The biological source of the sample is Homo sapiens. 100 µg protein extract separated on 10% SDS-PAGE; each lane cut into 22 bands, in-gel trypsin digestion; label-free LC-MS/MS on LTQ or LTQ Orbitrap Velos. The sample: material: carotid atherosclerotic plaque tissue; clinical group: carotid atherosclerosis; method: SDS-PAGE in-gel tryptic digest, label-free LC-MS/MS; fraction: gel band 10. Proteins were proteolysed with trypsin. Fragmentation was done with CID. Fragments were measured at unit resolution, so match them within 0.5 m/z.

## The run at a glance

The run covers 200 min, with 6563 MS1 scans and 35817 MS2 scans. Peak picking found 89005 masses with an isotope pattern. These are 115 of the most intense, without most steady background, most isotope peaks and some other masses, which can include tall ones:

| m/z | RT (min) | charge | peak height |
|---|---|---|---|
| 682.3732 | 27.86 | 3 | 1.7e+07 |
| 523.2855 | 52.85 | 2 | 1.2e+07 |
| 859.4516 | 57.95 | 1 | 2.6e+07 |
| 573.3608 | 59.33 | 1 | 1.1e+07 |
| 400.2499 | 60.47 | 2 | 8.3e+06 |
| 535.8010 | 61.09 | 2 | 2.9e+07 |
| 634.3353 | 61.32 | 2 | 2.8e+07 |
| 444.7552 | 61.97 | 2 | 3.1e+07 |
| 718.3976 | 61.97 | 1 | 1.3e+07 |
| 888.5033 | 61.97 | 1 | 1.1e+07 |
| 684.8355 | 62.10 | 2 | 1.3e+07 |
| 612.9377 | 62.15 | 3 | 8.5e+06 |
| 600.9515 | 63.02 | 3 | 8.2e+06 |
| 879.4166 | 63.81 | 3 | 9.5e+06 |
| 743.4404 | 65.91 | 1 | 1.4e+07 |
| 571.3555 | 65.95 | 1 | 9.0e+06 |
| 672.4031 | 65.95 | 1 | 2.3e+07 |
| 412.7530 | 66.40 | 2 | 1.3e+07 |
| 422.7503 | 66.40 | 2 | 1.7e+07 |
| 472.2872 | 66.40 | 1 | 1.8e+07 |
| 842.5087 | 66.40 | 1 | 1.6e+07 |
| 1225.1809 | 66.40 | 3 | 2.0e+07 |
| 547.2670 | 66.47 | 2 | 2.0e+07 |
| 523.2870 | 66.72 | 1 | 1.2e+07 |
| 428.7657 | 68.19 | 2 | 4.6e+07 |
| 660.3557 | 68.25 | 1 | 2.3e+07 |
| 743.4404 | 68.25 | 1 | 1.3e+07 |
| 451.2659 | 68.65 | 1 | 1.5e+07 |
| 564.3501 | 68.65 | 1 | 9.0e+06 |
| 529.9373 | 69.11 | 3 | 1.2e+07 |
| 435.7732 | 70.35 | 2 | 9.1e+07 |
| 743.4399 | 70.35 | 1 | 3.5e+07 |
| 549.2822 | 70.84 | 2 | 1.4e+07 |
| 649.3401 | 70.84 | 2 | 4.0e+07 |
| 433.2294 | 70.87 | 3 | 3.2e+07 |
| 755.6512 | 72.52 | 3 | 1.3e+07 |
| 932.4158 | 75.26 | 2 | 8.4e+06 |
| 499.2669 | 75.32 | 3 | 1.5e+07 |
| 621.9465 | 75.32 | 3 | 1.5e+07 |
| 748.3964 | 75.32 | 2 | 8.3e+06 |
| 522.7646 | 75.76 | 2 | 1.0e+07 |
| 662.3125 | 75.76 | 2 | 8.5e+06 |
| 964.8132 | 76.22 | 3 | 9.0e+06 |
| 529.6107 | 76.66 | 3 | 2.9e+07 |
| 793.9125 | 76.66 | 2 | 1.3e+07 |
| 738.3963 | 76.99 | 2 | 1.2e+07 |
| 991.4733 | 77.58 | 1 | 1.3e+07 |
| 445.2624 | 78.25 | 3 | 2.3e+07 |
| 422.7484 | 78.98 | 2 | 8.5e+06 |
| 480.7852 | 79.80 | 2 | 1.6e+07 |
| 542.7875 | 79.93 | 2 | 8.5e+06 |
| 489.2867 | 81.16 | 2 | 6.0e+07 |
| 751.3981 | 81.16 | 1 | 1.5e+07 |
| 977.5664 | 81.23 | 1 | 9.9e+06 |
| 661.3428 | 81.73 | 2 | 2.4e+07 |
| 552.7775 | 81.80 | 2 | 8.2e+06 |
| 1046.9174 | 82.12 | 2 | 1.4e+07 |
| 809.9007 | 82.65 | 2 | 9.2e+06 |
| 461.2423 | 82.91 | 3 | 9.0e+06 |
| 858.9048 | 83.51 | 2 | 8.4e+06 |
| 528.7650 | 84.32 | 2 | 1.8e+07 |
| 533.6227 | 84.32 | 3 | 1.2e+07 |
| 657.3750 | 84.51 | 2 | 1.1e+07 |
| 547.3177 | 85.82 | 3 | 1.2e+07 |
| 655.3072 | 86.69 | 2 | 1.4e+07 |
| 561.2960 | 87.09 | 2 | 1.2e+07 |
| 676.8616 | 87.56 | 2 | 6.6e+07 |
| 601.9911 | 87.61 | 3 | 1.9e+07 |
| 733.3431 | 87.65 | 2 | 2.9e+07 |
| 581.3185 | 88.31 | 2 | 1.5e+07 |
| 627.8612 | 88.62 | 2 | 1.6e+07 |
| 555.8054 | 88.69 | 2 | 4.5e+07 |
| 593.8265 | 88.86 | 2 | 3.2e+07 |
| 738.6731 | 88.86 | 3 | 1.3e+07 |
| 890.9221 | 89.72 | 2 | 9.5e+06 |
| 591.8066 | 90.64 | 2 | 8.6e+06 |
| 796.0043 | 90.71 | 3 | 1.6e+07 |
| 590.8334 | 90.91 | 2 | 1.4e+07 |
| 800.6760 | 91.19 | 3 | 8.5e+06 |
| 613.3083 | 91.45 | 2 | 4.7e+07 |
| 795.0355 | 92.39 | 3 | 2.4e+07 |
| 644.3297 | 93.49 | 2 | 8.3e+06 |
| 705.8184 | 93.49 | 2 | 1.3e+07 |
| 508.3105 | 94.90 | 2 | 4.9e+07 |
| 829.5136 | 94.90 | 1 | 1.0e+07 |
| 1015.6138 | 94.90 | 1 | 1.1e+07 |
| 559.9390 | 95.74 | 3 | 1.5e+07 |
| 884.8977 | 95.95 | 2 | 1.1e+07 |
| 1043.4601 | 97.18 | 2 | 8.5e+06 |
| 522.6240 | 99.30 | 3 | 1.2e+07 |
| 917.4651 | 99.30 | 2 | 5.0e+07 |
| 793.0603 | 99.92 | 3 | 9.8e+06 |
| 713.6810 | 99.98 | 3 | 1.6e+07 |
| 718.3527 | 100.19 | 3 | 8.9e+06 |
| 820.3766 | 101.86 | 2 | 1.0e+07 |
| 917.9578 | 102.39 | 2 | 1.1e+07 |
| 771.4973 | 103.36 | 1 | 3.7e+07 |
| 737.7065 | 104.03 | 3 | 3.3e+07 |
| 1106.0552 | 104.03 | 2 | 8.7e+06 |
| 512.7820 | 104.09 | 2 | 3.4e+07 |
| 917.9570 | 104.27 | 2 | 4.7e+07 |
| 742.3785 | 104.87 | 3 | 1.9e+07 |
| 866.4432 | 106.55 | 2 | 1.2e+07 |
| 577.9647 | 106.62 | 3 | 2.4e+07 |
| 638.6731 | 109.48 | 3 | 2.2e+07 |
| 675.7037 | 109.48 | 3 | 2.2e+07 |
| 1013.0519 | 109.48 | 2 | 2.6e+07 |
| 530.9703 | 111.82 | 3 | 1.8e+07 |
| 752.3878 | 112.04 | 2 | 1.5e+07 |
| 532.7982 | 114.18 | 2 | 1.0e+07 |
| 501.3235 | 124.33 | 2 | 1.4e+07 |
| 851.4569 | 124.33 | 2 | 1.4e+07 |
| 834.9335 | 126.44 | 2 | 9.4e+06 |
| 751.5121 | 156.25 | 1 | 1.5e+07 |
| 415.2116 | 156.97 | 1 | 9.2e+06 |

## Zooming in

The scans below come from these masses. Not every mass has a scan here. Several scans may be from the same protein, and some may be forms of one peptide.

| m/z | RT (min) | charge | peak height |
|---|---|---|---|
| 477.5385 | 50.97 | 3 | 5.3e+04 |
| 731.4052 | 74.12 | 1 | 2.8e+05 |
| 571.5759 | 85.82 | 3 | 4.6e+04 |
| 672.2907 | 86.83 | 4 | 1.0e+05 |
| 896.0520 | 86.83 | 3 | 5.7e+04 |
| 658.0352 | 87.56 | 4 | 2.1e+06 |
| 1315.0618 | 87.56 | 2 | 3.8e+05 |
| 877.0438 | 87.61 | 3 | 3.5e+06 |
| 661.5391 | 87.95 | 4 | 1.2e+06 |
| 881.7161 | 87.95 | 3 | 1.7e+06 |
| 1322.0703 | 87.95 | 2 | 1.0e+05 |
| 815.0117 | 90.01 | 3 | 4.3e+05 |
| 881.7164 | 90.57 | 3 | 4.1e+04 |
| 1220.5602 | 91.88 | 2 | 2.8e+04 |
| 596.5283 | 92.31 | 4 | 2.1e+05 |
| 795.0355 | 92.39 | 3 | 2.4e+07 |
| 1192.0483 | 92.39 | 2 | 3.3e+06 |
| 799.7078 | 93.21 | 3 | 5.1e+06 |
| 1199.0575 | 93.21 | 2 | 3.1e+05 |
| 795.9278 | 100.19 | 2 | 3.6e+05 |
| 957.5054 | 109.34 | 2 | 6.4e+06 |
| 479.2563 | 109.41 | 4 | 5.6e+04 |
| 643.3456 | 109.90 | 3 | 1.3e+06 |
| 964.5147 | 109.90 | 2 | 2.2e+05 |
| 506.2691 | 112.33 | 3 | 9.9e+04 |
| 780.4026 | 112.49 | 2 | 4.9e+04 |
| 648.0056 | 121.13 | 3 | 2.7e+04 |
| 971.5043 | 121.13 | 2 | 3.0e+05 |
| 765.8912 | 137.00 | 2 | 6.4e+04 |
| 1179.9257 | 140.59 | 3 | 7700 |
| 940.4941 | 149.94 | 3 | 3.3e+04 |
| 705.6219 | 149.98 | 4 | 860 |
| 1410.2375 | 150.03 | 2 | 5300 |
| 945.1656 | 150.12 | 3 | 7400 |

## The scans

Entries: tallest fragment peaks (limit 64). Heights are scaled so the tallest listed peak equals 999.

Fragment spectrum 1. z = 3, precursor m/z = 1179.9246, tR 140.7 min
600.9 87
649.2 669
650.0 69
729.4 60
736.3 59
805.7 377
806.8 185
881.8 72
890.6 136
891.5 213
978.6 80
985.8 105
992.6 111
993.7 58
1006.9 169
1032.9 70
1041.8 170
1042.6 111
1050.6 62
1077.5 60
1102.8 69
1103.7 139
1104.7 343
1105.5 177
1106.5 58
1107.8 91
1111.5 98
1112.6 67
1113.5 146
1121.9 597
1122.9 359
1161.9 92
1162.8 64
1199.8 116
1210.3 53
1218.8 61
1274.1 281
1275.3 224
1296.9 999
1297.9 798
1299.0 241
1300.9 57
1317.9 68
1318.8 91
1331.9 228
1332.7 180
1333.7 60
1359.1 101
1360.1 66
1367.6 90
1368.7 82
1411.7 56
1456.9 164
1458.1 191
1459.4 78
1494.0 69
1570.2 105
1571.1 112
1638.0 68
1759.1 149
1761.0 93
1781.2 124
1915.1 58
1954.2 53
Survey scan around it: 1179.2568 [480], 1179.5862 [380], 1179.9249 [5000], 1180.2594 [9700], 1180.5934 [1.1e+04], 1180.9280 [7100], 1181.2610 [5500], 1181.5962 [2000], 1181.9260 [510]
Best candidate: C(cam)TEEGKWSPE(me)LPVC(cam)APIIC(cam)PPPSIPTFATLR
Match probability: 10%
Runners-up: C(cam)TEE(me)GKWSPELPVC(cam)APIIC(cam)PPPSIPTFATLR (confidence 10%); C(cam)TE(me)EGKWSPELPVC(cam)APIIC(cam)PPPSIPTFATLR (confidence 10%); anything else (confidence 70%)
Too few site-determining ions to place the modification firmly.
From: Beta-2-glycoprotein 1 (APOH, P02749), if the peptide is right
Labelled peaks for the first candidate: 649.2 is y12++, 729.4 is y13++, 805.7 is y7+, 806.8 is y7+ M+1, 881.8 is y16-H2O++, 890.6 is y16++, 891.5 is b7+, 978.6 is b8+, 1032.9 is b18-H2O++, 1041.8 is b18++, 1102.8 is y10+, 1121.9 is b19++, 1199.8 is y11+, 1296.9 is y12+, 1297.9 is y12+ M+1, 1331.9 is b11+, 1367.6 is b24++, 1411.7 is b12-NH3+, 1456.9 is y13+, 1570.2 is y14+, 1571.1 is y14+ M+1, 1759.1 is b15+

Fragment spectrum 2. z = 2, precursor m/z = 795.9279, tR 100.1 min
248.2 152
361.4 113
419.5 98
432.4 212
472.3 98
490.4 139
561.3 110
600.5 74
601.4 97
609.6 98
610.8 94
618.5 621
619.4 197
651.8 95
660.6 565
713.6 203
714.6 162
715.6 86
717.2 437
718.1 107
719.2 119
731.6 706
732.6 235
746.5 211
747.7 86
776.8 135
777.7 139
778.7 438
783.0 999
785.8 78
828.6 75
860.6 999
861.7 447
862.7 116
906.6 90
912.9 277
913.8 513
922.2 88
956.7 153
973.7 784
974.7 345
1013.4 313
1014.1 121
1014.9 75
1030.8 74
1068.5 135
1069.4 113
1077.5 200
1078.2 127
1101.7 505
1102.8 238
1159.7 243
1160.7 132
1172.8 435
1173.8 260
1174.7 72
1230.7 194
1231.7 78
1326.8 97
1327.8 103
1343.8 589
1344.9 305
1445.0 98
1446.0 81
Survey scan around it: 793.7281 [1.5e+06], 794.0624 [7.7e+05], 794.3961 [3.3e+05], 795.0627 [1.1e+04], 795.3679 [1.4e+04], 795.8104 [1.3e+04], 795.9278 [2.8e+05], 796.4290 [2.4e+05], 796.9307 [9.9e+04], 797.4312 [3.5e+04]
Best candidate: SALFAQLNQGEAITK
Match probability: 99%
From: Adenylyl cyclase-associated protein 2 (CAP2, P40123)
Labelled peaks: 248.2 is y2+, 361.4 is y3+, 419.5 is b4+, 432.4 is y4+, 472.3 is b5-H2O+, 490.4 is b5+, 561.3 is y5+, 601.4 is b6-NH3+, 618.5 is y6+ or b6+, 660.6 is y12++, 713.6 is b7-H2O+, 717.2 is y13++, 731.6 is b7+, 732.6 is b7+ M+1, 746.5 is y7+, 747.7 is y7+ M+1, 828.6 is b8-NH3+, 860.6 is y8+, 861.7 is y8+ M+1, 956.7 is y9-NH3+ or b9-NH3+, 973.7 is y9+, 974.7 is y9+ M+1, 1030.8 is b10+, 1101.7 is y10+, 1102.8 is y10+ M+1, 1159.7 is b11+, 1160.7 is b11+ M+1, 1172.8 is y11+, 1173.8 is y11+ M+1, 1230.7 is b12+, 1231.7 is b12+ M+1, 1326.8 is b13-NH3+, 1343.8 is b13+, 1344.9 is b13+ M+1, 1445.0 is b14+, 1446.0 is b14+ M+1

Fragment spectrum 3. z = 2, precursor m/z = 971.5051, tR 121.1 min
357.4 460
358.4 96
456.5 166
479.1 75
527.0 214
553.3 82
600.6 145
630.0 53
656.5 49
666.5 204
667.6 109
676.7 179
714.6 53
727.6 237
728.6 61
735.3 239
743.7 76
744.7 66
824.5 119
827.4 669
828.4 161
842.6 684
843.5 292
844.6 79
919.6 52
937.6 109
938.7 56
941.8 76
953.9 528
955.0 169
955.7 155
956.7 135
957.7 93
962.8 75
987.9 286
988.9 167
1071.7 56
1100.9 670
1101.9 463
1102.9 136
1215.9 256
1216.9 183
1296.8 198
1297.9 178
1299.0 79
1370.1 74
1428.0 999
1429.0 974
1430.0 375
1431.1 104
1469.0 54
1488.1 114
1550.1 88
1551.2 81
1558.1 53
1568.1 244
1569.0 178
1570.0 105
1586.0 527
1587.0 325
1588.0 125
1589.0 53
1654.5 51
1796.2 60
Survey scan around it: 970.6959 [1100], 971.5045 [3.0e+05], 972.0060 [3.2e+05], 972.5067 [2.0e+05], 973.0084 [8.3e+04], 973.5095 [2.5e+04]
Best candidate: (fo)-TC(cam)PKPDDLPFSTVVPLK
Match probability: 85%
Runners-up: anything else (confidence 15%)
From: Beta-2-glycoprotein 1 (APOH, P02749)
Labelled peaks: 357.4 is y3+, 358.4 is y3+ M+1, 456.5 is y4+, 527.0 is b9++, 600.6 is b10++, 714.6 is y13++, 727.6 is b6+, 728.6 is b6+ M+1, 743.7 is y7+, 824.5 is b7-H2O+, 827.4 is y15++, 842.6 is b7+, 843.5 is b7+ M+1, 937.6 is b8-H2O+, 962.8 is prec-H2O++, 987.9 is y9+, 988.9 is y9+ M+1, 1100.9 is y10+, 1101.9 is y10+ M+1, 1215.9 is y11+, 1216.9 is y11+ M+1, 1428.0 is y13+, 1429.0 is y13+ M+1, 1469.0 is b13-H2O+, 1586.0 is b14+, 1587.0 is b14+ M+1

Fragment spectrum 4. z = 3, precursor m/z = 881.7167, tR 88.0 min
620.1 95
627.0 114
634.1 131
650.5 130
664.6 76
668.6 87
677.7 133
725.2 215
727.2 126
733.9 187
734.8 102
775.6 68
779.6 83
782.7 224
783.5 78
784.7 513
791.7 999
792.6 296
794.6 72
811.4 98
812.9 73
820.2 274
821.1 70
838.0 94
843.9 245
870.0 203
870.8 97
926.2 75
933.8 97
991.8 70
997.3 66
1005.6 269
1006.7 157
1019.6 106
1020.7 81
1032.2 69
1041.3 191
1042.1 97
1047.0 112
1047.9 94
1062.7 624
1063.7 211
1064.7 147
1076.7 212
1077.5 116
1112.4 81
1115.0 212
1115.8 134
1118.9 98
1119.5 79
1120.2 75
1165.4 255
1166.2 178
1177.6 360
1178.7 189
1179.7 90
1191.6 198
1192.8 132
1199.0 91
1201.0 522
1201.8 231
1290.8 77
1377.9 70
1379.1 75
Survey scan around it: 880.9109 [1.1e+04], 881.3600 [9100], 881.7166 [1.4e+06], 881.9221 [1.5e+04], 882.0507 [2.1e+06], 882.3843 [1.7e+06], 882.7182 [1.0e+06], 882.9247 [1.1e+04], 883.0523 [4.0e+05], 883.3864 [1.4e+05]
Best candidate: unassigned

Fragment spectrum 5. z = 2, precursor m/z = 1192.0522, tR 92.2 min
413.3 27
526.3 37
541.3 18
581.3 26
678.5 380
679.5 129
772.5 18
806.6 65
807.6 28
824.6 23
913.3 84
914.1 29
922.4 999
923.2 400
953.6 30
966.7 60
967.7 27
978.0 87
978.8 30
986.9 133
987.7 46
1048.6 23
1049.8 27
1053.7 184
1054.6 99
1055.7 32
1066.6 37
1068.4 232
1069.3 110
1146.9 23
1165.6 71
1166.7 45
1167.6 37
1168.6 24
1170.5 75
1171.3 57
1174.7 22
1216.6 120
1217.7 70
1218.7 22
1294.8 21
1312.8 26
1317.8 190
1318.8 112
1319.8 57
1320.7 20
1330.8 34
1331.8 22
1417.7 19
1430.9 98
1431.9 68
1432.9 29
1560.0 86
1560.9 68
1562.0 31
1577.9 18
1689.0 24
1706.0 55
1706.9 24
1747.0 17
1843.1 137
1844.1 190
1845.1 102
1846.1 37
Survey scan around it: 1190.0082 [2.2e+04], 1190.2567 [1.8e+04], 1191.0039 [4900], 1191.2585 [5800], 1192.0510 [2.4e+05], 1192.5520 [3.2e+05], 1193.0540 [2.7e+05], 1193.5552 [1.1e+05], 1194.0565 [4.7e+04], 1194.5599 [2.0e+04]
Best candidate: TFYEPGEEITYSC(cam)KPGYVSR
Match probability: 99%
From: Beta-2-glycoprotein 1 (APOH, P02749)
Labelled peaks: 541.3 is b4+, 581.3 is y5+, 678.5 is y6+, 679.5 is y6+ M+1, 824.6 is b7+, 913.3 is y16-H2O++, 922.4 is y16++, 953.6 is b8+, 966.7 is y8+, 967.7 is y8+ M+1, 986.9 is y17++, 1048.6 is b9-H2O+, 1053.7 is y9+, 1054.6 is y9+ M+1, 1066.6 is b9+, 1068.4 is y18++, 1216.6 is y10+, 1217.7 is y10+ M+1, 1312.8 is b11-H2O+, 1317.8 is y11+, 1318.8 is y11+ M+1, 1330.8 is b11+, 1331.8 is b11+ M+1, 1417.7 is b12+, 1430.9 is y12+, 1431.9 is y12+ M+1, 1560.0 is y13+, 1560.9 is y13+ M+1, 1577.9 is b13+, 1706.0 is b14+, 1706.9 is b14+ M+1, 1843.1 is y16+, 1844.1 is y16+ M+1

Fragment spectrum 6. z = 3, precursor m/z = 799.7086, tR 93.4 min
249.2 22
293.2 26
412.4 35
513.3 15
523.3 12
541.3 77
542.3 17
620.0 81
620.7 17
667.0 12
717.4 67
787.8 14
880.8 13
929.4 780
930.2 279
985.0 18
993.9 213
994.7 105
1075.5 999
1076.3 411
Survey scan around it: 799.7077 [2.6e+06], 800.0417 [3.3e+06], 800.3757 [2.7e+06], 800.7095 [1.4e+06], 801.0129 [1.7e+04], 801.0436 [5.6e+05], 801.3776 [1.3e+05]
Best candidate: TFYEPGEE(me)ITYSC(cam)KPGYVSR
Match probability: 20%
Runners-up: TFYEPGE(me)EITYSC(cam)KPGYVSR (confidence 10%); TFYEPGEEITYSC(cam)K(me)PGYVSR (confidence 5%); anything else (confidence 65%)
Too few site-determining ions to place the modification firmly.
From: Beta-2-glycoprotein 1 (APOH, P02749), if the peptide is right
Labelled peaks for the first candidate: 249.2 is b2+, 412.4 is b3+, 541.3 is b4+, 542.3 is b4+ M+1, 620.0 is y16+++, 717.4 is y18+++, 929.4 is y16++, 993.9 is y17++, 1075.5 is y18++

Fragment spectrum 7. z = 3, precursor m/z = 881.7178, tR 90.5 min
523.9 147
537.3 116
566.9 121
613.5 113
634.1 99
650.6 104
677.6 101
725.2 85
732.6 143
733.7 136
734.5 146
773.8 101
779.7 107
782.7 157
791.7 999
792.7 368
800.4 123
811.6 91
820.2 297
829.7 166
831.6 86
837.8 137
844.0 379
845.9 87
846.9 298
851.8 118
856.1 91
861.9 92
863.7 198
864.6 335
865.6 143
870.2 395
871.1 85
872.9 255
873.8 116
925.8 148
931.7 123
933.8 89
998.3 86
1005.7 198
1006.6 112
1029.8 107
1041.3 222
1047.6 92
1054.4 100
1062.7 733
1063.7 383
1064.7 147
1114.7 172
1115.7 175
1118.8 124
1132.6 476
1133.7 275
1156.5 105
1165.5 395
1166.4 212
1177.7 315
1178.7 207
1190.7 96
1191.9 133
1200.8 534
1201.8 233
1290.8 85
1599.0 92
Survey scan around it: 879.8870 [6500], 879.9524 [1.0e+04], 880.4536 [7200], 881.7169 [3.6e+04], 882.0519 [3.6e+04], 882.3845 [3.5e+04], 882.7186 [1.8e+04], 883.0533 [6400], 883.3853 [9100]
Best candidate: unassigned

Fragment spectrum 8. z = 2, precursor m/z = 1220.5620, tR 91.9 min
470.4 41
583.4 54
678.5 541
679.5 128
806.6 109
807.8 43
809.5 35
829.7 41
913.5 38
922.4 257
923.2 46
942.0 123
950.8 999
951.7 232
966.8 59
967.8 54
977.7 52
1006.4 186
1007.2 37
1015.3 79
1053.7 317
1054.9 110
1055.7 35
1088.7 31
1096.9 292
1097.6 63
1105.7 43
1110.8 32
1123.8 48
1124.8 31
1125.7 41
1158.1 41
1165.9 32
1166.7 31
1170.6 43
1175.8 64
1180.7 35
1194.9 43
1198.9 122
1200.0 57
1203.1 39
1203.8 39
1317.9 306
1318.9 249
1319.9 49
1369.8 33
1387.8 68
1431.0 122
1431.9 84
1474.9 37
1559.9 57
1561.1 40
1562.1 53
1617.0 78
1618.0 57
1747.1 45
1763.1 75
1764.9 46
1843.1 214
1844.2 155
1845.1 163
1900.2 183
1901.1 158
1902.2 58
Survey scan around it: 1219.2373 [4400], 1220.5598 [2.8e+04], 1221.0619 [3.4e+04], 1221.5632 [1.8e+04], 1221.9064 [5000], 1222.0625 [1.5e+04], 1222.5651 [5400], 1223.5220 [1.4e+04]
Best candidate: TFYEPGE(cam)EITYSC(cam)KPGYVSR
Match probability: 35%
Runners-up: TFYEPGEE(cam)ITYSC(cam)KPGYVSR (confidence 20%); TFYE(cam)PGEEITYSC(cam)KPGYVSR (confidence 10%); anything else (confidence 35%)
Too few site-determining ions to place the modification firmly.
From: Beta-2-glycoprotein 1 (APOH, P02749), if the peptide is right
Labelled peaks for the first candidate: 678.5 is y6+, 679.5 is y6+ M+1, 806.6 is y7+, 807.8 is y7+ M+1, 950.8 is y16++, 966.8 is y8+, 1006.4 is y17-H2O++, 1015.3 is y17++, 1053.7 is y9+, 1054.9 is y9+ M+1, 1096.9 is y18++, 1105.7 is b9-H2O+, 1123.8 is b9+, 1124.8 is b9+ M+1, 1198.9 is y10-H2O+, 1200.0 is y10-H2O+ M+1, 1317.9 is y11+, 1318.9 is y11+ M+1, 1369.8 is b11-H2O+, 1387.8 is b11+, 1431.0 is y12+, 1431.9 is y12+ M+1, 1474.9 is b12+, 1559.9 is y13+, 1561.1 is y13+ M+1, 1617.0 is b13-H2O+, 1618.0 is b13-H2O+ M+1, 1763.1 is b14+, 1843.1 is b15-NH3+, 1844.2 is b15-NH3+ M+1, 1900.2 is y16+, 1901.1 is y16+ M+1

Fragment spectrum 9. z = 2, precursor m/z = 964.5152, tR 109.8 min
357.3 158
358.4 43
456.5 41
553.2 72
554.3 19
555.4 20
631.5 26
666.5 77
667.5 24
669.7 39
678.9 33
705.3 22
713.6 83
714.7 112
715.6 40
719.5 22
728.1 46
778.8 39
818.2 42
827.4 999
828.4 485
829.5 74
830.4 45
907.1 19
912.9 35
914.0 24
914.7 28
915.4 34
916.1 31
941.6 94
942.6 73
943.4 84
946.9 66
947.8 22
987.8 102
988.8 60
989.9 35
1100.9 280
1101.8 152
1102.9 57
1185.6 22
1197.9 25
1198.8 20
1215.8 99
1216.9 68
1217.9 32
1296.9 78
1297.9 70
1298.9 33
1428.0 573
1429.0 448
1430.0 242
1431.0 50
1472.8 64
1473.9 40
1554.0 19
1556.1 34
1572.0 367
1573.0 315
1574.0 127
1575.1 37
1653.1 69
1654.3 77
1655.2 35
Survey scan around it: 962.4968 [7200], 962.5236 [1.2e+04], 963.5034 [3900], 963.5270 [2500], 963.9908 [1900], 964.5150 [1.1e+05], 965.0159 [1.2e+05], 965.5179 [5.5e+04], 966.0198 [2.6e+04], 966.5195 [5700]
Against scan 3, this peptide measures about 13.98 Da lighter. Recurring here: that scan's y3+, y4+, y9+, y10+, y11+, y13+, y13++ and y15++. Moved by the same mass: that scan's b6+ to 713.6, b14+ to 1572.0.
Best candidate: TC(pam)PKPDDLPFSTVVPLK
Match probability: 90%
From: Beta-2-glycoprotein 1 (APOH, P02749)
Labelled peaks: 357.3 is y3+, 358.4 is y3+ M+1, 456.5 is y4+, 713.6 is b6+, 714.7 is y13++, 778.8 is y14++, 827.4 is y15++, 941.6 is b8+, 987.8 is y9+, 988.8 is y9+ M+1, 1100.9 is y10+, 1101.8 is y10+ M+1, 1185.6 is b10+, 1197.9 is y11-H2O+, 1215.8 is y11+, 1216.9 is y11+ M+1, 1428.0 is y13+, 1429.0 is y13+ M+1, 1472.8 is b13+, 1473.9 is b13+ M+1, 1554.0 is b14-H2O+, 1556.1 is y14+, 1572.0 is b14+, 1573.0 is b14+ M+1, 1653.1 is y15+, 1654.3 is y15+ M+1

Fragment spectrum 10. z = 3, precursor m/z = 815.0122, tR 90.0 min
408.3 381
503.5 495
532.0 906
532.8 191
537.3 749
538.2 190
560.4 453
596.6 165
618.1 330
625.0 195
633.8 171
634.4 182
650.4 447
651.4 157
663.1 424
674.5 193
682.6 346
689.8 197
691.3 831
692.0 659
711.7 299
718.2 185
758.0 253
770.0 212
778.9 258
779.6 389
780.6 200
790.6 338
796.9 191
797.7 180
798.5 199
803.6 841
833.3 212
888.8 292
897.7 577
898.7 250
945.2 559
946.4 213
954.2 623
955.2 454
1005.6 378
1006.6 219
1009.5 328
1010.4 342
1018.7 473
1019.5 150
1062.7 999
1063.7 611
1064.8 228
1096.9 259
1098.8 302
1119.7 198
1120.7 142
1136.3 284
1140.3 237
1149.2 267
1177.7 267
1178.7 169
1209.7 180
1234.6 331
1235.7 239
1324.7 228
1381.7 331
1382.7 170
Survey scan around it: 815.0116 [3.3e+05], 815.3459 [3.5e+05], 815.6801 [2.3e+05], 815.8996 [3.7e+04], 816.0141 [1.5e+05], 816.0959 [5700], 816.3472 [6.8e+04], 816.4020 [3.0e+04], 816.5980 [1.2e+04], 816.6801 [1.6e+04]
Best candidate: no confident match

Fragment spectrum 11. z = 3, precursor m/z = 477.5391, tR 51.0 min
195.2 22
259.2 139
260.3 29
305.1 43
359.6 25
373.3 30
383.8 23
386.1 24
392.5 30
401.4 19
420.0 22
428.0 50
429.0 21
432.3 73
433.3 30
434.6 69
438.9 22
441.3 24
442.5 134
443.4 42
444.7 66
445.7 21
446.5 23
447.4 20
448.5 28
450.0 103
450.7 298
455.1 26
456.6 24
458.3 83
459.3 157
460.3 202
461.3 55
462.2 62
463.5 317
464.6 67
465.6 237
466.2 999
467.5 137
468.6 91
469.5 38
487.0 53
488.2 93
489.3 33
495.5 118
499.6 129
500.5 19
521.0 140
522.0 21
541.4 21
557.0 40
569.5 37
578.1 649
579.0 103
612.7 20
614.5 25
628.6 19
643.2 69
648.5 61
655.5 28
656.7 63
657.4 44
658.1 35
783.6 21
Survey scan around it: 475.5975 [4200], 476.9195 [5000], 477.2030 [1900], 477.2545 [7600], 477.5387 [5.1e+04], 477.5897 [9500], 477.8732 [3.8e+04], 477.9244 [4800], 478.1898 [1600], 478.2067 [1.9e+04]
Best candidate: EM(ox)NDAATFYT(-h2o)NR
Match probability: 45%
Runners-up: EM(ox)NDAAT(-h2o)FYTNR (confidence 35%); EM(ox)ND(-h2o)AATFYTNR (confidence 5%); anything else (confidence 15%)
Too few site-determining ions to place the modification firmly.
From: Adenylyl cyclase-associated protein 2 (CAP2, P40123)
Labelled peaks for the first candidate: 259.2 is b2-H2O+ or y4-H2O++, 463.5 is y8++, 488.2 is b4-H2O+, 489.3 is b4-H2O+ M+1, 521.0 is y9++, 578.1 is y10++

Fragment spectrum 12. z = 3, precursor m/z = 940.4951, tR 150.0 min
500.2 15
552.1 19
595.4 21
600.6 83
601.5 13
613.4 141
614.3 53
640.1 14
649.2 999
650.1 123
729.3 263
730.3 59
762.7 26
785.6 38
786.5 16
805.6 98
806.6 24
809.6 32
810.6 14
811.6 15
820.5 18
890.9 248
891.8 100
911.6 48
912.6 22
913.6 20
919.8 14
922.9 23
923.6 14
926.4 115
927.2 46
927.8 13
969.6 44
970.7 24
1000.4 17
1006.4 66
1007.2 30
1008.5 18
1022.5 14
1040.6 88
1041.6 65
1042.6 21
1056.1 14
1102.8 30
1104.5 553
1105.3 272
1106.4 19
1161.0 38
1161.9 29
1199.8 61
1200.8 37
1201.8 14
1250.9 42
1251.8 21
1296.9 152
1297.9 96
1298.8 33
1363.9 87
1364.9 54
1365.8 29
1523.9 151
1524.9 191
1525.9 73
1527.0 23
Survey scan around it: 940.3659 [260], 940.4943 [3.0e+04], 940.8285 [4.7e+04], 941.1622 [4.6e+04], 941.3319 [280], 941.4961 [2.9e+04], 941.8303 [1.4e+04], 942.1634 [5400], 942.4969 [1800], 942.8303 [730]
Best candidate: WSPELPVC(cam)APIIC(cam)PPPSIPTFATLR
Match probability: 90%
From: Beta-2-glycoprotein 1 (APOH, P02749)
Labelled peaks: 595.4 is b5-H2O+, 600.6 is y11++, 613.4 is b5+, 614.3 is b5+ M+1, 649.2 is y12++, 729.3 is y13++, 762.7 is b13++, 785.6 is y14++, 805.6 is y7+, 806.6 is y7+ M+1, 809.6 is b7+, 810.6 is b7+ M+1, 890.9 is y16++, 926.4 is y17++, 969.6 is b8+, 970.7 is b8+ M+1, 1006.4 is y18++, 1040.6 is b9+, 1041.6 is b9+ M+1, 1102.8 is y10+, 1104.5 is y20++, 1161.0 is y21++, 1199.8 is y11+, 1200.8 is y11+ M+1, 1250.9 is b11+, 1251.8 is b11+ M+1, 1296.9 is y12+, 1297.9 is y12+ M+1, 1363.9 is b12+, 1364.9 is b12+ M+1, 1523.9 is b13+

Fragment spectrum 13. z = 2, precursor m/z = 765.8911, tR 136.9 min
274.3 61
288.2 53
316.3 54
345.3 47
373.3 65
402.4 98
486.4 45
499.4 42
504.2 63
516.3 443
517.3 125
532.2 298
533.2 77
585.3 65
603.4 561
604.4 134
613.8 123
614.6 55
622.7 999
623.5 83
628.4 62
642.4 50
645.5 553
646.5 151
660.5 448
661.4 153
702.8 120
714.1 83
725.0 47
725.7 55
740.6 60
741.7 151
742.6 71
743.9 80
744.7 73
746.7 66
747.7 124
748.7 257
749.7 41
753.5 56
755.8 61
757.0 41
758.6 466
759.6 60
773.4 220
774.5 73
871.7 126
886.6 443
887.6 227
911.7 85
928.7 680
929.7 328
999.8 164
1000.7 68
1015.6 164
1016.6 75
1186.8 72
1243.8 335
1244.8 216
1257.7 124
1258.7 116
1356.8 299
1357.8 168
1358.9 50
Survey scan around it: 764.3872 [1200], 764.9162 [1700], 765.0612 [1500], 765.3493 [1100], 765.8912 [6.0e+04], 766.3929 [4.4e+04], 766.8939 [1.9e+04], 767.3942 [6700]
Best candidate: (fo)-VC(cam)PFAGILENGAVR
Match probability: 90%
From: Beta-2-glycoprotein 1 (APOH, P02749)
Labelled peaks: 274.3 is y2+, 288.2 is b2+, 345.3 is y3+, 402.4 is y4+, 499.4 is y5-NH3+, 516.3 is y5+, 517.3 is y5+ M+1, 532.2 is b4+, 533.2 is b4+ M+1, 585.3 is b5-H2O+, 603.4 is b5+, 604.4 is b5+ M+1, 613.8 is y12-H2O++, 622.7 is y12++, 628.4 is y6-NH3+, 642.4 is b6-H2O+, 645.5 is y6+, 646.5 is y6+ M+1, 660.5 is b6+, 661.4 is b6+ M+1, 702.8 is y13++, 740.6 is y7-H2O+, 741.7 is y7-NH3+, 742.6 is y7-NH3+ M+1, 758.6 is y7+, 759.6 is y7+ M+1, 773.4 is b7+, 774.5 is b7+ M+1, 871.7 is y8+, 886.6 is b8+, 887.6 is b8+ M+1, 911.7 is y9-NH3+, 928.7 is y9+, 929.7 is y9+ M+1, 999.8 is y10+, 1000.7 is y10+ M+1, 1015.6 is b9+, 1016.6 is b9+ M+1, 1186.8 is b11+, 1243.8 is y12+, 1244.8 is y12+ M+1, 1257.7 is b12+, 1258.7 is b12+ M+1, 1356.8 is b13+, 1357.8 is b13+ M+1

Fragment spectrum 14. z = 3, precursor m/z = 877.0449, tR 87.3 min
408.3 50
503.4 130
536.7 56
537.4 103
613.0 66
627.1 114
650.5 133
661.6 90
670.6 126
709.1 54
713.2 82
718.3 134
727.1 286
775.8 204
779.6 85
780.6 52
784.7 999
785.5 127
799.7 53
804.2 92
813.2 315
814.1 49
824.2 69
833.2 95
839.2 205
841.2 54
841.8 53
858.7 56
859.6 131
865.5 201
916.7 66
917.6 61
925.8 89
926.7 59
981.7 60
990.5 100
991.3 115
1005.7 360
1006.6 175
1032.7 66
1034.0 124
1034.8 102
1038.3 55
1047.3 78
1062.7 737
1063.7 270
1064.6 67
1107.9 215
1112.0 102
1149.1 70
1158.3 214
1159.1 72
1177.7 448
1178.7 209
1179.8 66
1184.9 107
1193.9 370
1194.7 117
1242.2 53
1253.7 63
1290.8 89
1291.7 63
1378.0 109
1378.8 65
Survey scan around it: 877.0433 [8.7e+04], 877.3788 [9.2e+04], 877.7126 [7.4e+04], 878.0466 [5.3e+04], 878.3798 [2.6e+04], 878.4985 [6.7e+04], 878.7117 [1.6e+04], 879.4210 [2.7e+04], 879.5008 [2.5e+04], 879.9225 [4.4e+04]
Best candidate: DKATFGC(cam)HDGYSLDGPEEIEC(cam)TK
Match probability: 99%
From: Beta-2-glycoprotein 1 (APOH, P02749)
Labelled peaks: 408.3 is y3+, 503.4 is y8++, 537.4 is y4+, 627.1 is b11++, 650.5 is y5+, 661.6 is b12-H2O++, 670.6 is b12++, 727.1 is b13++, 779.6 is y6+, 784.7 is b14++, 799.7 is y14++, 804.2 is b15-H2O++, 813.2 is b15++, 925.8 is y16++, 981.7 is b18-H2O++, 990.5 is b18++, 1005.7 is y8+ or y17++, 1032.7 is b9+, 1034.0 is y18++, 1047.3 is b19++, 1062.7 is y9+, 1063.7 is y9+ M+1, 1107.9 is y19++, 1149.1 is y20-H2O++, 1158.3 is y20++, 1177.7 is y10+, 1178.7 is y10+ M+1, 1193.9 is y21++, 1242.2 is b22++, 1290.8 is y11+, 1291.7 is y11+ M+1, 1378.0 is y12+, 1378.8 is y12+ M+1

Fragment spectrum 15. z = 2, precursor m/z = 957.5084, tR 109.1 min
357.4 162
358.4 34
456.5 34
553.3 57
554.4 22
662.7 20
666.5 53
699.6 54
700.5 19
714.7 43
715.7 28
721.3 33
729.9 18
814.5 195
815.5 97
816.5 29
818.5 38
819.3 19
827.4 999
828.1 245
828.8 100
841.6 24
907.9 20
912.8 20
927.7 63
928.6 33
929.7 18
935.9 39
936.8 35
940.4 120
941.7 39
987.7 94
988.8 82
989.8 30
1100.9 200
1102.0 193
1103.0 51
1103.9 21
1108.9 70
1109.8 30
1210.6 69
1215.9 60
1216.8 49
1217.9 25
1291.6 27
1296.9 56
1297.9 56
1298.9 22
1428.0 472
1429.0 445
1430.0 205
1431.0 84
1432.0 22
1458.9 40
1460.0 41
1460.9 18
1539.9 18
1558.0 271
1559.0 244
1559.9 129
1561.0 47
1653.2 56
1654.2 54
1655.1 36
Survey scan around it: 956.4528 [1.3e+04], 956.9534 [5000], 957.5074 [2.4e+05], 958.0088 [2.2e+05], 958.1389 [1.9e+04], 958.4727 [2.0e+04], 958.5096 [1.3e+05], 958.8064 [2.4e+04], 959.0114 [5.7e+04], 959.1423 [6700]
Compared with scan 9, this peptide measures about 14.01 Da lighter. Recurring here: that scan's y4+, y9+, y10+, y11+, y13+, y13++, y15+ and y15++. Shifted by that mass: scan 9's b6+ to 699.6, b8+ to 927.7, b13+ to 1458.9, b14+ to 1558.0.
Best candidate: TC(cam)PKPDDLPFSTVVPLK
Match probability: 99%
From: Beta-2-glycoprotein 1 (APOH, P02749)
Labelled peaks: 357.4 is y3+, 358.4 is y3+ M+1, 456.5 is y4+, 699.6 is b6+, 700.5 is b6+ M+1, 714.7 is y13++, 814.5 is b7+, 815.5 is b7+ M+1, 827.4 is y15++, 828.1 is b15++, 927.7 is b8+, 928.6 is b8+ M+1, 987.7 is y9+, 1100.9 is y10+, 1215.9 is y11+, 1216.8 is y11+ M+1, 1428.0 is y13+, 1429.0 is y13+ M+1, 1458.9 is b13+, 1460.0 is b13+ M+1, 1539.9 is b14-H2O+, 1558.0 is b14+, 1559.0 is b14+ M+1, 1653.2 is y15+, 1654.2 is y15+ M+1

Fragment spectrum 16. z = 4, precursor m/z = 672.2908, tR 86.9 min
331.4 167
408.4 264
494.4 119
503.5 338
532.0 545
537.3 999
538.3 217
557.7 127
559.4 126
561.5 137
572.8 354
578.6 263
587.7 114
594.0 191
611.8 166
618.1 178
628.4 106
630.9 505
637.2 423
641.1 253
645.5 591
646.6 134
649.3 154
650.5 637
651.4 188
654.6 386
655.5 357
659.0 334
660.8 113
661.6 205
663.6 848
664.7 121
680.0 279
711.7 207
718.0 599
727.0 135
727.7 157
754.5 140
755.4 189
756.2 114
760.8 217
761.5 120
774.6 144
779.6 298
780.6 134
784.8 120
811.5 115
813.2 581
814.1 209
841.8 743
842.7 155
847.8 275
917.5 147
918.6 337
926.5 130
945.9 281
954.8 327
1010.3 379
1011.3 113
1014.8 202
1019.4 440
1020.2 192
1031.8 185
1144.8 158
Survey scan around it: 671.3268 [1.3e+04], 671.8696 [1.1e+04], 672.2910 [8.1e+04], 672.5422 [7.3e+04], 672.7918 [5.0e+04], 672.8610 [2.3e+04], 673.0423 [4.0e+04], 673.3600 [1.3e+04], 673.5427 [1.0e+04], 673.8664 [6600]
Best candidate: DKATFGC(cam)H(cam)DGYSLDGPEEIEC(cam)TK
Match probability: 20%
Runners-up: DKATFGC(cam)HD(cam)GYSLDGPEEIEC(cam)TK (confidence 15%); DKATFGC(cam)HDGYSLD(cam)GPEEIEC(cam)TK (confidence 15%); D(cam)KATFGC(cam)HDGYSLDGPEEIEC(cam)TK (confidence 5%); anything else (confidence 45%)
Too few site-determining ions to place the modification firmly.
From: Beta-2-glycoprotein 1 (APOH, P02749), if the peptide is right
Labelled peaks for the first candidate: 408.4 is y3+, 503.5 is y8++, 532.0 is y9++, 537.3 is y4+, 538.3 is y4+ M+1, 594.0 is b16+++, 650.5 is y5+, 651.4 is y5+ M+1, 755.4 is b13++, 761.5 is y6-H2O+, 779.6 is y6+, 813.2 is b14++, 841.8 is b15++, 954.8 is b17++, 1019.4 is b18++

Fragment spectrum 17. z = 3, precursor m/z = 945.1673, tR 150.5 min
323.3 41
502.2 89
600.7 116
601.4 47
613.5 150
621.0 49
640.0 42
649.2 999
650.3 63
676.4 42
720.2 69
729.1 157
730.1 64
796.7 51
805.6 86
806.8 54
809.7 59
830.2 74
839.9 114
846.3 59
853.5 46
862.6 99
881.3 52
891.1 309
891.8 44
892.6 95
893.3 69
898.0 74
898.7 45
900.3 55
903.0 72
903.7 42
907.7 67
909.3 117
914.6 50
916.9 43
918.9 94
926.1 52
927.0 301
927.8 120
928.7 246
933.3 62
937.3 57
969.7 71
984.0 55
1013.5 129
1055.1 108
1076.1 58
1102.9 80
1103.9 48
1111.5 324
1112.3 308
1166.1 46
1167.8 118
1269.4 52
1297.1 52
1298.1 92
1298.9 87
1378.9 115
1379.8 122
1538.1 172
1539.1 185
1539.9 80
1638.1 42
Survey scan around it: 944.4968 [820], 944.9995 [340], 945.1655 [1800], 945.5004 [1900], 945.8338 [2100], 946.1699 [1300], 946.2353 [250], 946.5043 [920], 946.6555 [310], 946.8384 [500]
Best candidate: WSPELPVC(cam)APIIC(pam)PPPSIPTFATLR
Match probability: 35%
Runners-up: anything else (confidence 65%)
From: Beta-2-glycoprotein 1 (APOH, P02749), if the peptide is right
Labelled peaks: 600.7 is y11++, 613.5 is b5+, 649.2 is y12++, 805.6 is y7+, 806.8 is y7+ M+1, 809.7 is b7+, 898.0 is y16++, 918.9 is y8+, 933.3 is y17++, 969.7 is b8+, 1013.5 is y18++, 1102.9 is y10+, 1103.9 is y10+ M+1, 1111.5 is y20++, 1167.8 is y21++, 1297.1 is y12+, 1538.1 is b13+, 1539.1 is b13+ M+1

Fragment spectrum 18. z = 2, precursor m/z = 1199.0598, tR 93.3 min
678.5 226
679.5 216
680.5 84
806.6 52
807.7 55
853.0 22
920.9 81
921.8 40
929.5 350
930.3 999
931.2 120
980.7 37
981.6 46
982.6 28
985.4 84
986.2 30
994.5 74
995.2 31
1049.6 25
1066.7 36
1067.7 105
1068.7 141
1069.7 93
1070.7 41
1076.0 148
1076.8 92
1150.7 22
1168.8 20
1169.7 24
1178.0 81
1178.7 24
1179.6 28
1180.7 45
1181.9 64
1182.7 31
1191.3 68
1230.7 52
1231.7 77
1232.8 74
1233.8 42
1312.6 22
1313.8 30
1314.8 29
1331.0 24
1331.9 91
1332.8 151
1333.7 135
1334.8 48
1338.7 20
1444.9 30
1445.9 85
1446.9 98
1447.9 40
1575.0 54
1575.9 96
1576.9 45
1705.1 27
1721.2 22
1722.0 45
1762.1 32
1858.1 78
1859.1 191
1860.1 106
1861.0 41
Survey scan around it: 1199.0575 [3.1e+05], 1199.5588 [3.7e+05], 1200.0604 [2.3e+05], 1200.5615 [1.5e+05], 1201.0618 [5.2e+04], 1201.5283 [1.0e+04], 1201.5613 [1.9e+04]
Best candidate: TFYEPGEEITYSC(pam)KPGYVSR
Match probability: 40%
Runners-up: anything else (confidence 60%)
From: Beta-2-glycoprotein 1 (APOH, P02749), if the peptide is right
Labelled peaks: 678.5 is y6+, 980.7 is y8+, 1066.7 is b9+, 1067.7 is y9+, 1068.7 is b18++, 1230.7 is y10+, 1312.6 is b11-H2O+, 1313.8 is y11-H2O+, 1331.9 is y11+, 1444.9 is y12+

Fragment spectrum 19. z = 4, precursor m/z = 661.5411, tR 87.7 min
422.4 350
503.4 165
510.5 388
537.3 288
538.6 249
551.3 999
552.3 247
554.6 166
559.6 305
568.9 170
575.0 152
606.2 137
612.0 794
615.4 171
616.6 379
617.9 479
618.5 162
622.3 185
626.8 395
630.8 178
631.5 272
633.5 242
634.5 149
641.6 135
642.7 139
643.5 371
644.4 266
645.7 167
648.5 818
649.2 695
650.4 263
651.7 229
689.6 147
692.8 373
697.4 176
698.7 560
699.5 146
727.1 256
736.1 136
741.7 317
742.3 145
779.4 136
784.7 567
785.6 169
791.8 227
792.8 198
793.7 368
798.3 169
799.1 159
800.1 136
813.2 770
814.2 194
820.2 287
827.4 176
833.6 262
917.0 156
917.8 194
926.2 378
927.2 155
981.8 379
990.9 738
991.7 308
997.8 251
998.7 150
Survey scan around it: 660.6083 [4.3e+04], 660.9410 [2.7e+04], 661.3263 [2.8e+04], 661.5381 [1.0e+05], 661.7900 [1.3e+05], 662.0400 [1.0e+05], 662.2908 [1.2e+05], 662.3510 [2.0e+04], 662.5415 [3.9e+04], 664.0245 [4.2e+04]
Against scan 14, this peptide measures about 14.02 Da heavier. Shared peaks include that scan's b11++, b13++, b14++, b15++ and b18++. Moved by the same mass, divided by the ion's charge: scan 14's y3+ to 422.4, y4+ to 551.3, y6+ to 793.7, y8++ to 510.5.
Best candidate: DKATFGC(cam)HDGYSLDGPEEIEC(pam)TK
Match probability: 85%
Runners-up: anything else (confidence 15%)
From: Beta-2-glycoprotein 1 (APOH, P02749)
Labelled peaks: 422.4 is y3+, 510.5 is y8++, 551.3 is y4+, 552.3 is y4+ M+1, 617.9 is b17+++ or b11-H2O++, 626.8 is b11++, 698.7 is b19+++, 727.1 is b13++, 741.7 is b20+++, 784.7 is b14++, 793.7 is y6+, 813.2 is b15++, 926.2 is b17++, 990.9 is b18++

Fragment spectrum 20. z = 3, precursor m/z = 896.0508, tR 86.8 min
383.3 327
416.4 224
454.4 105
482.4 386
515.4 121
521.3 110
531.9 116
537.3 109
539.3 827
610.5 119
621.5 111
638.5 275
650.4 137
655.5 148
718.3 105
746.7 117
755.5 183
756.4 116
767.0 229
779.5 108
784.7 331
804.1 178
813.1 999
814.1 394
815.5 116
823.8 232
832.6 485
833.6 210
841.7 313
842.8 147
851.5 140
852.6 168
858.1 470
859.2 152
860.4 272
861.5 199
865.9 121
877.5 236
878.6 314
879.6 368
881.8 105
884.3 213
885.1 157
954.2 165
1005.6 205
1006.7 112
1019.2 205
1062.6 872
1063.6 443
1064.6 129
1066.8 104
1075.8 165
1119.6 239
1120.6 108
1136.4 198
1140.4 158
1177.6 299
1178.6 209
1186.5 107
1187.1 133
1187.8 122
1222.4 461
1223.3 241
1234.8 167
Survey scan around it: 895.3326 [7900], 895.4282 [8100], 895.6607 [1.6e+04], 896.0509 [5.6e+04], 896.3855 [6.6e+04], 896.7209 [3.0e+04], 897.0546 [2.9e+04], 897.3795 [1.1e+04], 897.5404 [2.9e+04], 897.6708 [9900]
Best candidate: DKATFGC(cam)H(cam)DGYSLDGPEEIEC(cam)TK
Match probability: 25%
Runners-up: DKATFGC(cam)HD(cam)GYSLDGPEEIEC(cam)TK (confidence 25%); DKATFGC(cam)HDGYSLDGPE(cam)EIEC(cam)TK (confidence 10%); anything else (confidence 40%)
Too few site-determining ions to place the modification firmly.
From: Beta-2-glycoprotein 1 (APOH, P02749), if the peptide is right
Labelled peaks for the first candidate: 416.4 is b4+, 531.9 is y9++, 537.3 is y4+, 650.4 is y5+, 655.5 is b11++, 755.5 is b13++, 779.5 is y6+, 813.1 is b14++, 832.6 is b15-H2O++, 841.7 is b15++, 858.1 is y22+++, 1005.6 is y8+, 1006.7 is y8+ M+1, 1019.2 is b18++, 1062.6 is y9+, 1063.6 is y9+ M+1, 1075.8 is b19++, 1136.4 is y19++, 1140.4 is b20++, 1177.6 is y10+, 1178.6 is y10+ M+1, 1186.5 is y20++, 1222.4 is y21++

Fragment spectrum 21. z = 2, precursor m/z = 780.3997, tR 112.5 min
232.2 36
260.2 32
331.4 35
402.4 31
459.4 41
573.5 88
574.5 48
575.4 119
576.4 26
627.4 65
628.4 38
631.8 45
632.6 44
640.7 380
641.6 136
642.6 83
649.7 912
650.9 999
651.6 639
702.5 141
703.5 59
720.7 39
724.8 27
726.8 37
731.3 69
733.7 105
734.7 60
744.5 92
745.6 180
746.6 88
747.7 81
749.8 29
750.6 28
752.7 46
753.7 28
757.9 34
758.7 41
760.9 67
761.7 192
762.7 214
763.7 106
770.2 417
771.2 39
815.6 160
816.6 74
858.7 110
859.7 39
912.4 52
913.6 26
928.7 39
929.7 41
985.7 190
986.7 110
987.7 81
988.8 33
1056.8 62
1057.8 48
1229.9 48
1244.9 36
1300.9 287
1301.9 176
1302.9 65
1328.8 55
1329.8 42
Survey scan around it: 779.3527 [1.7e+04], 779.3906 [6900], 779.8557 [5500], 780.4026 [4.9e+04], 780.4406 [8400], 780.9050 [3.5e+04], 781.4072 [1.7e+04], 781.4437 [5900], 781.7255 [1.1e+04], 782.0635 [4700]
Best candidate: no peptide assigned

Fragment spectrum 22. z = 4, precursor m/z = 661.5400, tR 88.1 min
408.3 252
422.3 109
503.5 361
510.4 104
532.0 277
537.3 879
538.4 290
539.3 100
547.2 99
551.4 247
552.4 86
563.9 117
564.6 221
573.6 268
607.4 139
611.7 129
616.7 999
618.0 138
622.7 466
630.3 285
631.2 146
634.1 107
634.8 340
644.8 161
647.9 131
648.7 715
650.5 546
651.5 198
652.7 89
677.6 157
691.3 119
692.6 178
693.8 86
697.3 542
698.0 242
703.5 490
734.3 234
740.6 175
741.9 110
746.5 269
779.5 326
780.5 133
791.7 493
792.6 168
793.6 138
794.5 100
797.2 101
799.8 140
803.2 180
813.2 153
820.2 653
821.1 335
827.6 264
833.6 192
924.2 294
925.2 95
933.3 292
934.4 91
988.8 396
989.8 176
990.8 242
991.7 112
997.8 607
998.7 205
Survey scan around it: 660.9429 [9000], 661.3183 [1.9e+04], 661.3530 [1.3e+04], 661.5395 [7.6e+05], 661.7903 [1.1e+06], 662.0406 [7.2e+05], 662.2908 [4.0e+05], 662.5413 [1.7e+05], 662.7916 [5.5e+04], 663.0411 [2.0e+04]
Best candidate: no reliable match

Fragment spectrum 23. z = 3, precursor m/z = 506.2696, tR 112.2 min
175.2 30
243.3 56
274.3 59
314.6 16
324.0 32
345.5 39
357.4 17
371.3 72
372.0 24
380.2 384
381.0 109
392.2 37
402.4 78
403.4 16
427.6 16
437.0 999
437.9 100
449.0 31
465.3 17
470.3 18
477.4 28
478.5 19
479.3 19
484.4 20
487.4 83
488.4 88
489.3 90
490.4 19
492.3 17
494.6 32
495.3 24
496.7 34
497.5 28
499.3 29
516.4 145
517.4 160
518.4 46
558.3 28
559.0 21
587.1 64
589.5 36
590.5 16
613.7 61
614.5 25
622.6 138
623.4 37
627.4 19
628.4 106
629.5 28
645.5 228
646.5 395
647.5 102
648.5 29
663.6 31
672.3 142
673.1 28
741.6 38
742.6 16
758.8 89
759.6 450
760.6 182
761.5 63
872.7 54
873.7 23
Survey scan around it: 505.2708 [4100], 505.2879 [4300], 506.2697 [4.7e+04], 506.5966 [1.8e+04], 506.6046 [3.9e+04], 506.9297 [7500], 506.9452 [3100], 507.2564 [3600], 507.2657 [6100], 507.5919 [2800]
Relative to scan 13, this peptide measures about 13.98 Da lighter. The peaks in common include that scan's y3+, y4+, y5+ and y6+. Moved by the same mass: that scan's b5+ to 589.5, b6+ to 646.5, b7+ to 759.6, b8+ to 872.7.
Best candidate: VC(pam)PFAGILENGAVR
Match probability: 70%
Runners-up: anything else (confidence 30%)
From: Beta-2-glycoprotein 1 (APOH, P02749), if the peptide is right
Labelled peaks: 175.2 is y1+, 345.5 is y3+, 380.2 is y7++ or b7++, 402.4 is y4+, 403.4 is y4+ M+1, 516.4 is y5+, 587.1 is b11++, 589.5 is b5+, 590.5 is b5+ M+1, 622.6 is y12++ or b12++, 628.4 is b6-H2O+ or y6-NH3+, 645.5 is y6+, 646.5 is b6+, 647.5 is b6+ M+1, 672.3 is b13++, 759.6 is b7+, 760.6 is b7+ M+1, 872.7 is b8+, 873.7 is b8+ M+1

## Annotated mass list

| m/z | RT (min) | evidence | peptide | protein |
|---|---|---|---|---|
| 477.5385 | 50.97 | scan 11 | EM(ox)NDAATFYT(-h2o)NR (site uncertain) | CAP2 |
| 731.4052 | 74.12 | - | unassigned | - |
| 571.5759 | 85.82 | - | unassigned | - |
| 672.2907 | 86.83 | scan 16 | DKATFGC(cam)H(cam)DGYSLDGPEEIEC(cam)TK (only a guess) | APOH, if the peptide is right |
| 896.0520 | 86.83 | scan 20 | DKATFGC(cam)H(cam)DGYSLDGPEEIEC(cam)TK (only a guess) | APOH, if the peptide is right |
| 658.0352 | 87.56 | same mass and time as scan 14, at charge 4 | DKATFGC(cam)HDGYSLDGPEEIEC(cam)TK | APOH |
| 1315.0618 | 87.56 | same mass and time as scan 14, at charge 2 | DKATFGC(cam)HDGYSLDGPEEIEC(cam)TK | APOH |
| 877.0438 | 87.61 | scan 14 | DKATFGC(cam)HDGYSLDGPEEIEC(cam)TK | APOH |
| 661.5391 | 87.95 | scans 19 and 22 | DKATFGC(cam)HDGYSLDGPEEIEC(pam)TK | APOH |
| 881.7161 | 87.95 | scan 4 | unassigned | - |
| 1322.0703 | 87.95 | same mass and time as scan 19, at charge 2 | DKATFGC(cam)HDGYSLDGPEEIEC(pam)TK | APOH |
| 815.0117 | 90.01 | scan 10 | unassigned | - |
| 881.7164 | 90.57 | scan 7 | unassigned | - |
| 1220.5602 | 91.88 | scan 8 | TFYEPGE(cam)EITYSC(cam)KPGYVSR (only a guess) | APOH, if the peptide is right |
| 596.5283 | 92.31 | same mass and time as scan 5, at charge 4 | TFYEPGEEITYSC(cam)KPGYVSR | APOH |
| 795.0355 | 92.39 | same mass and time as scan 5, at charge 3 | TFYEPGEEITYSC(cam)KPGYVSR | APOH |
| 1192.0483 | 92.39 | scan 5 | TFYEPGEEITYSC(cam)KPGYVSR | APOH |
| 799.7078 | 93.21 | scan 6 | TFYEPGEE(me)ITYSC(cam)KPGYVSR (only a guess) | APOH, if the peptide is right |
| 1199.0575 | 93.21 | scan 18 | TFYEPGEEITYSC(pam)KPGYVSR (only a guess) | APOH, if the peptide is right |
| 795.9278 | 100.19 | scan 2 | SALFAQLNQGEAITK | CAP2 |
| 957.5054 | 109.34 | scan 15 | TC(cam)PKPDDLPFSTVVPLK | APOH |
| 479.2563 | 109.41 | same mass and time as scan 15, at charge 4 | TC(cam)PKPDDLPFSTVVPLK | APOH |
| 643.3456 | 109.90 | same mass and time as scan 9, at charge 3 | TC(pam)PKPDDLPFSTVVPLK | APOH |
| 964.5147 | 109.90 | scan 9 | TC(pam)PKPDDLPFSTVVPLK | APOH |
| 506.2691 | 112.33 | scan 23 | VC(pam)PFAGILENGAVR (uncertain) | APOH, if the peptide is right |
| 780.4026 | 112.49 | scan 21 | unassigned | - |
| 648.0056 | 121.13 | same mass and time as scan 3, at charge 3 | (fo)-TC(cam)PKPDDLPFSTVVPLK | APOH |
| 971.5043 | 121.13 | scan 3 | (fo)-TC(cam)PKPDDLPFSTVVPLK | APOH |
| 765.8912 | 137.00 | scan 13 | (fo)-VC(cam)PFAGILENGAVR | APOH |
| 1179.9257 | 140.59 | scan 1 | C(cam)TEEGKWSPE(me)LPVC(cam)APIIC(cam)PPPSIPTFATLR (only a guess) | APOH, if the peptide is right |
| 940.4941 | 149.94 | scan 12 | WSPELPVC(cam)APIIC(cam)PPPSIPTFATLR | APOH |
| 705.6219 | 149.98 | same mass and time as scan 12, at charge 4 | WSPELPVC(cam)APIIC(cam)PPPSIPTFATLR | APOH |
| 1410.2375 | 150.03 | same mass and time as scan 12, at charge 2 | WSPELPVC(cam)APIIC(cam)PPPSIPTFATLR | APOH |
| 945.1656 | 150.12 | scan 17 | WSPELPVC(cam)APIIC(pam)PPPSIPTFATLR (only a guess) | APOH, if the peptide is right |

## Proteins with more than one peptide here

- Scans 2 and 11: 2 peptides of Adenylyl cyclase-associated protein 2 (CAP2, P40123). These scans cover residues 158-169 and 261-275 of its 477 residues.
- Scans 3, 5, 9, 12, 13, 14, 15 and 19: 5 peptides of Beta-2-glycoprotein 1 (APOH, P02749). These scans cover residues 22-58, 83-96, 130-154 and 228-250 of its 345 residues. Scans 1, 6, 8, 16, 17, 18, 20 and 23 may belong here too.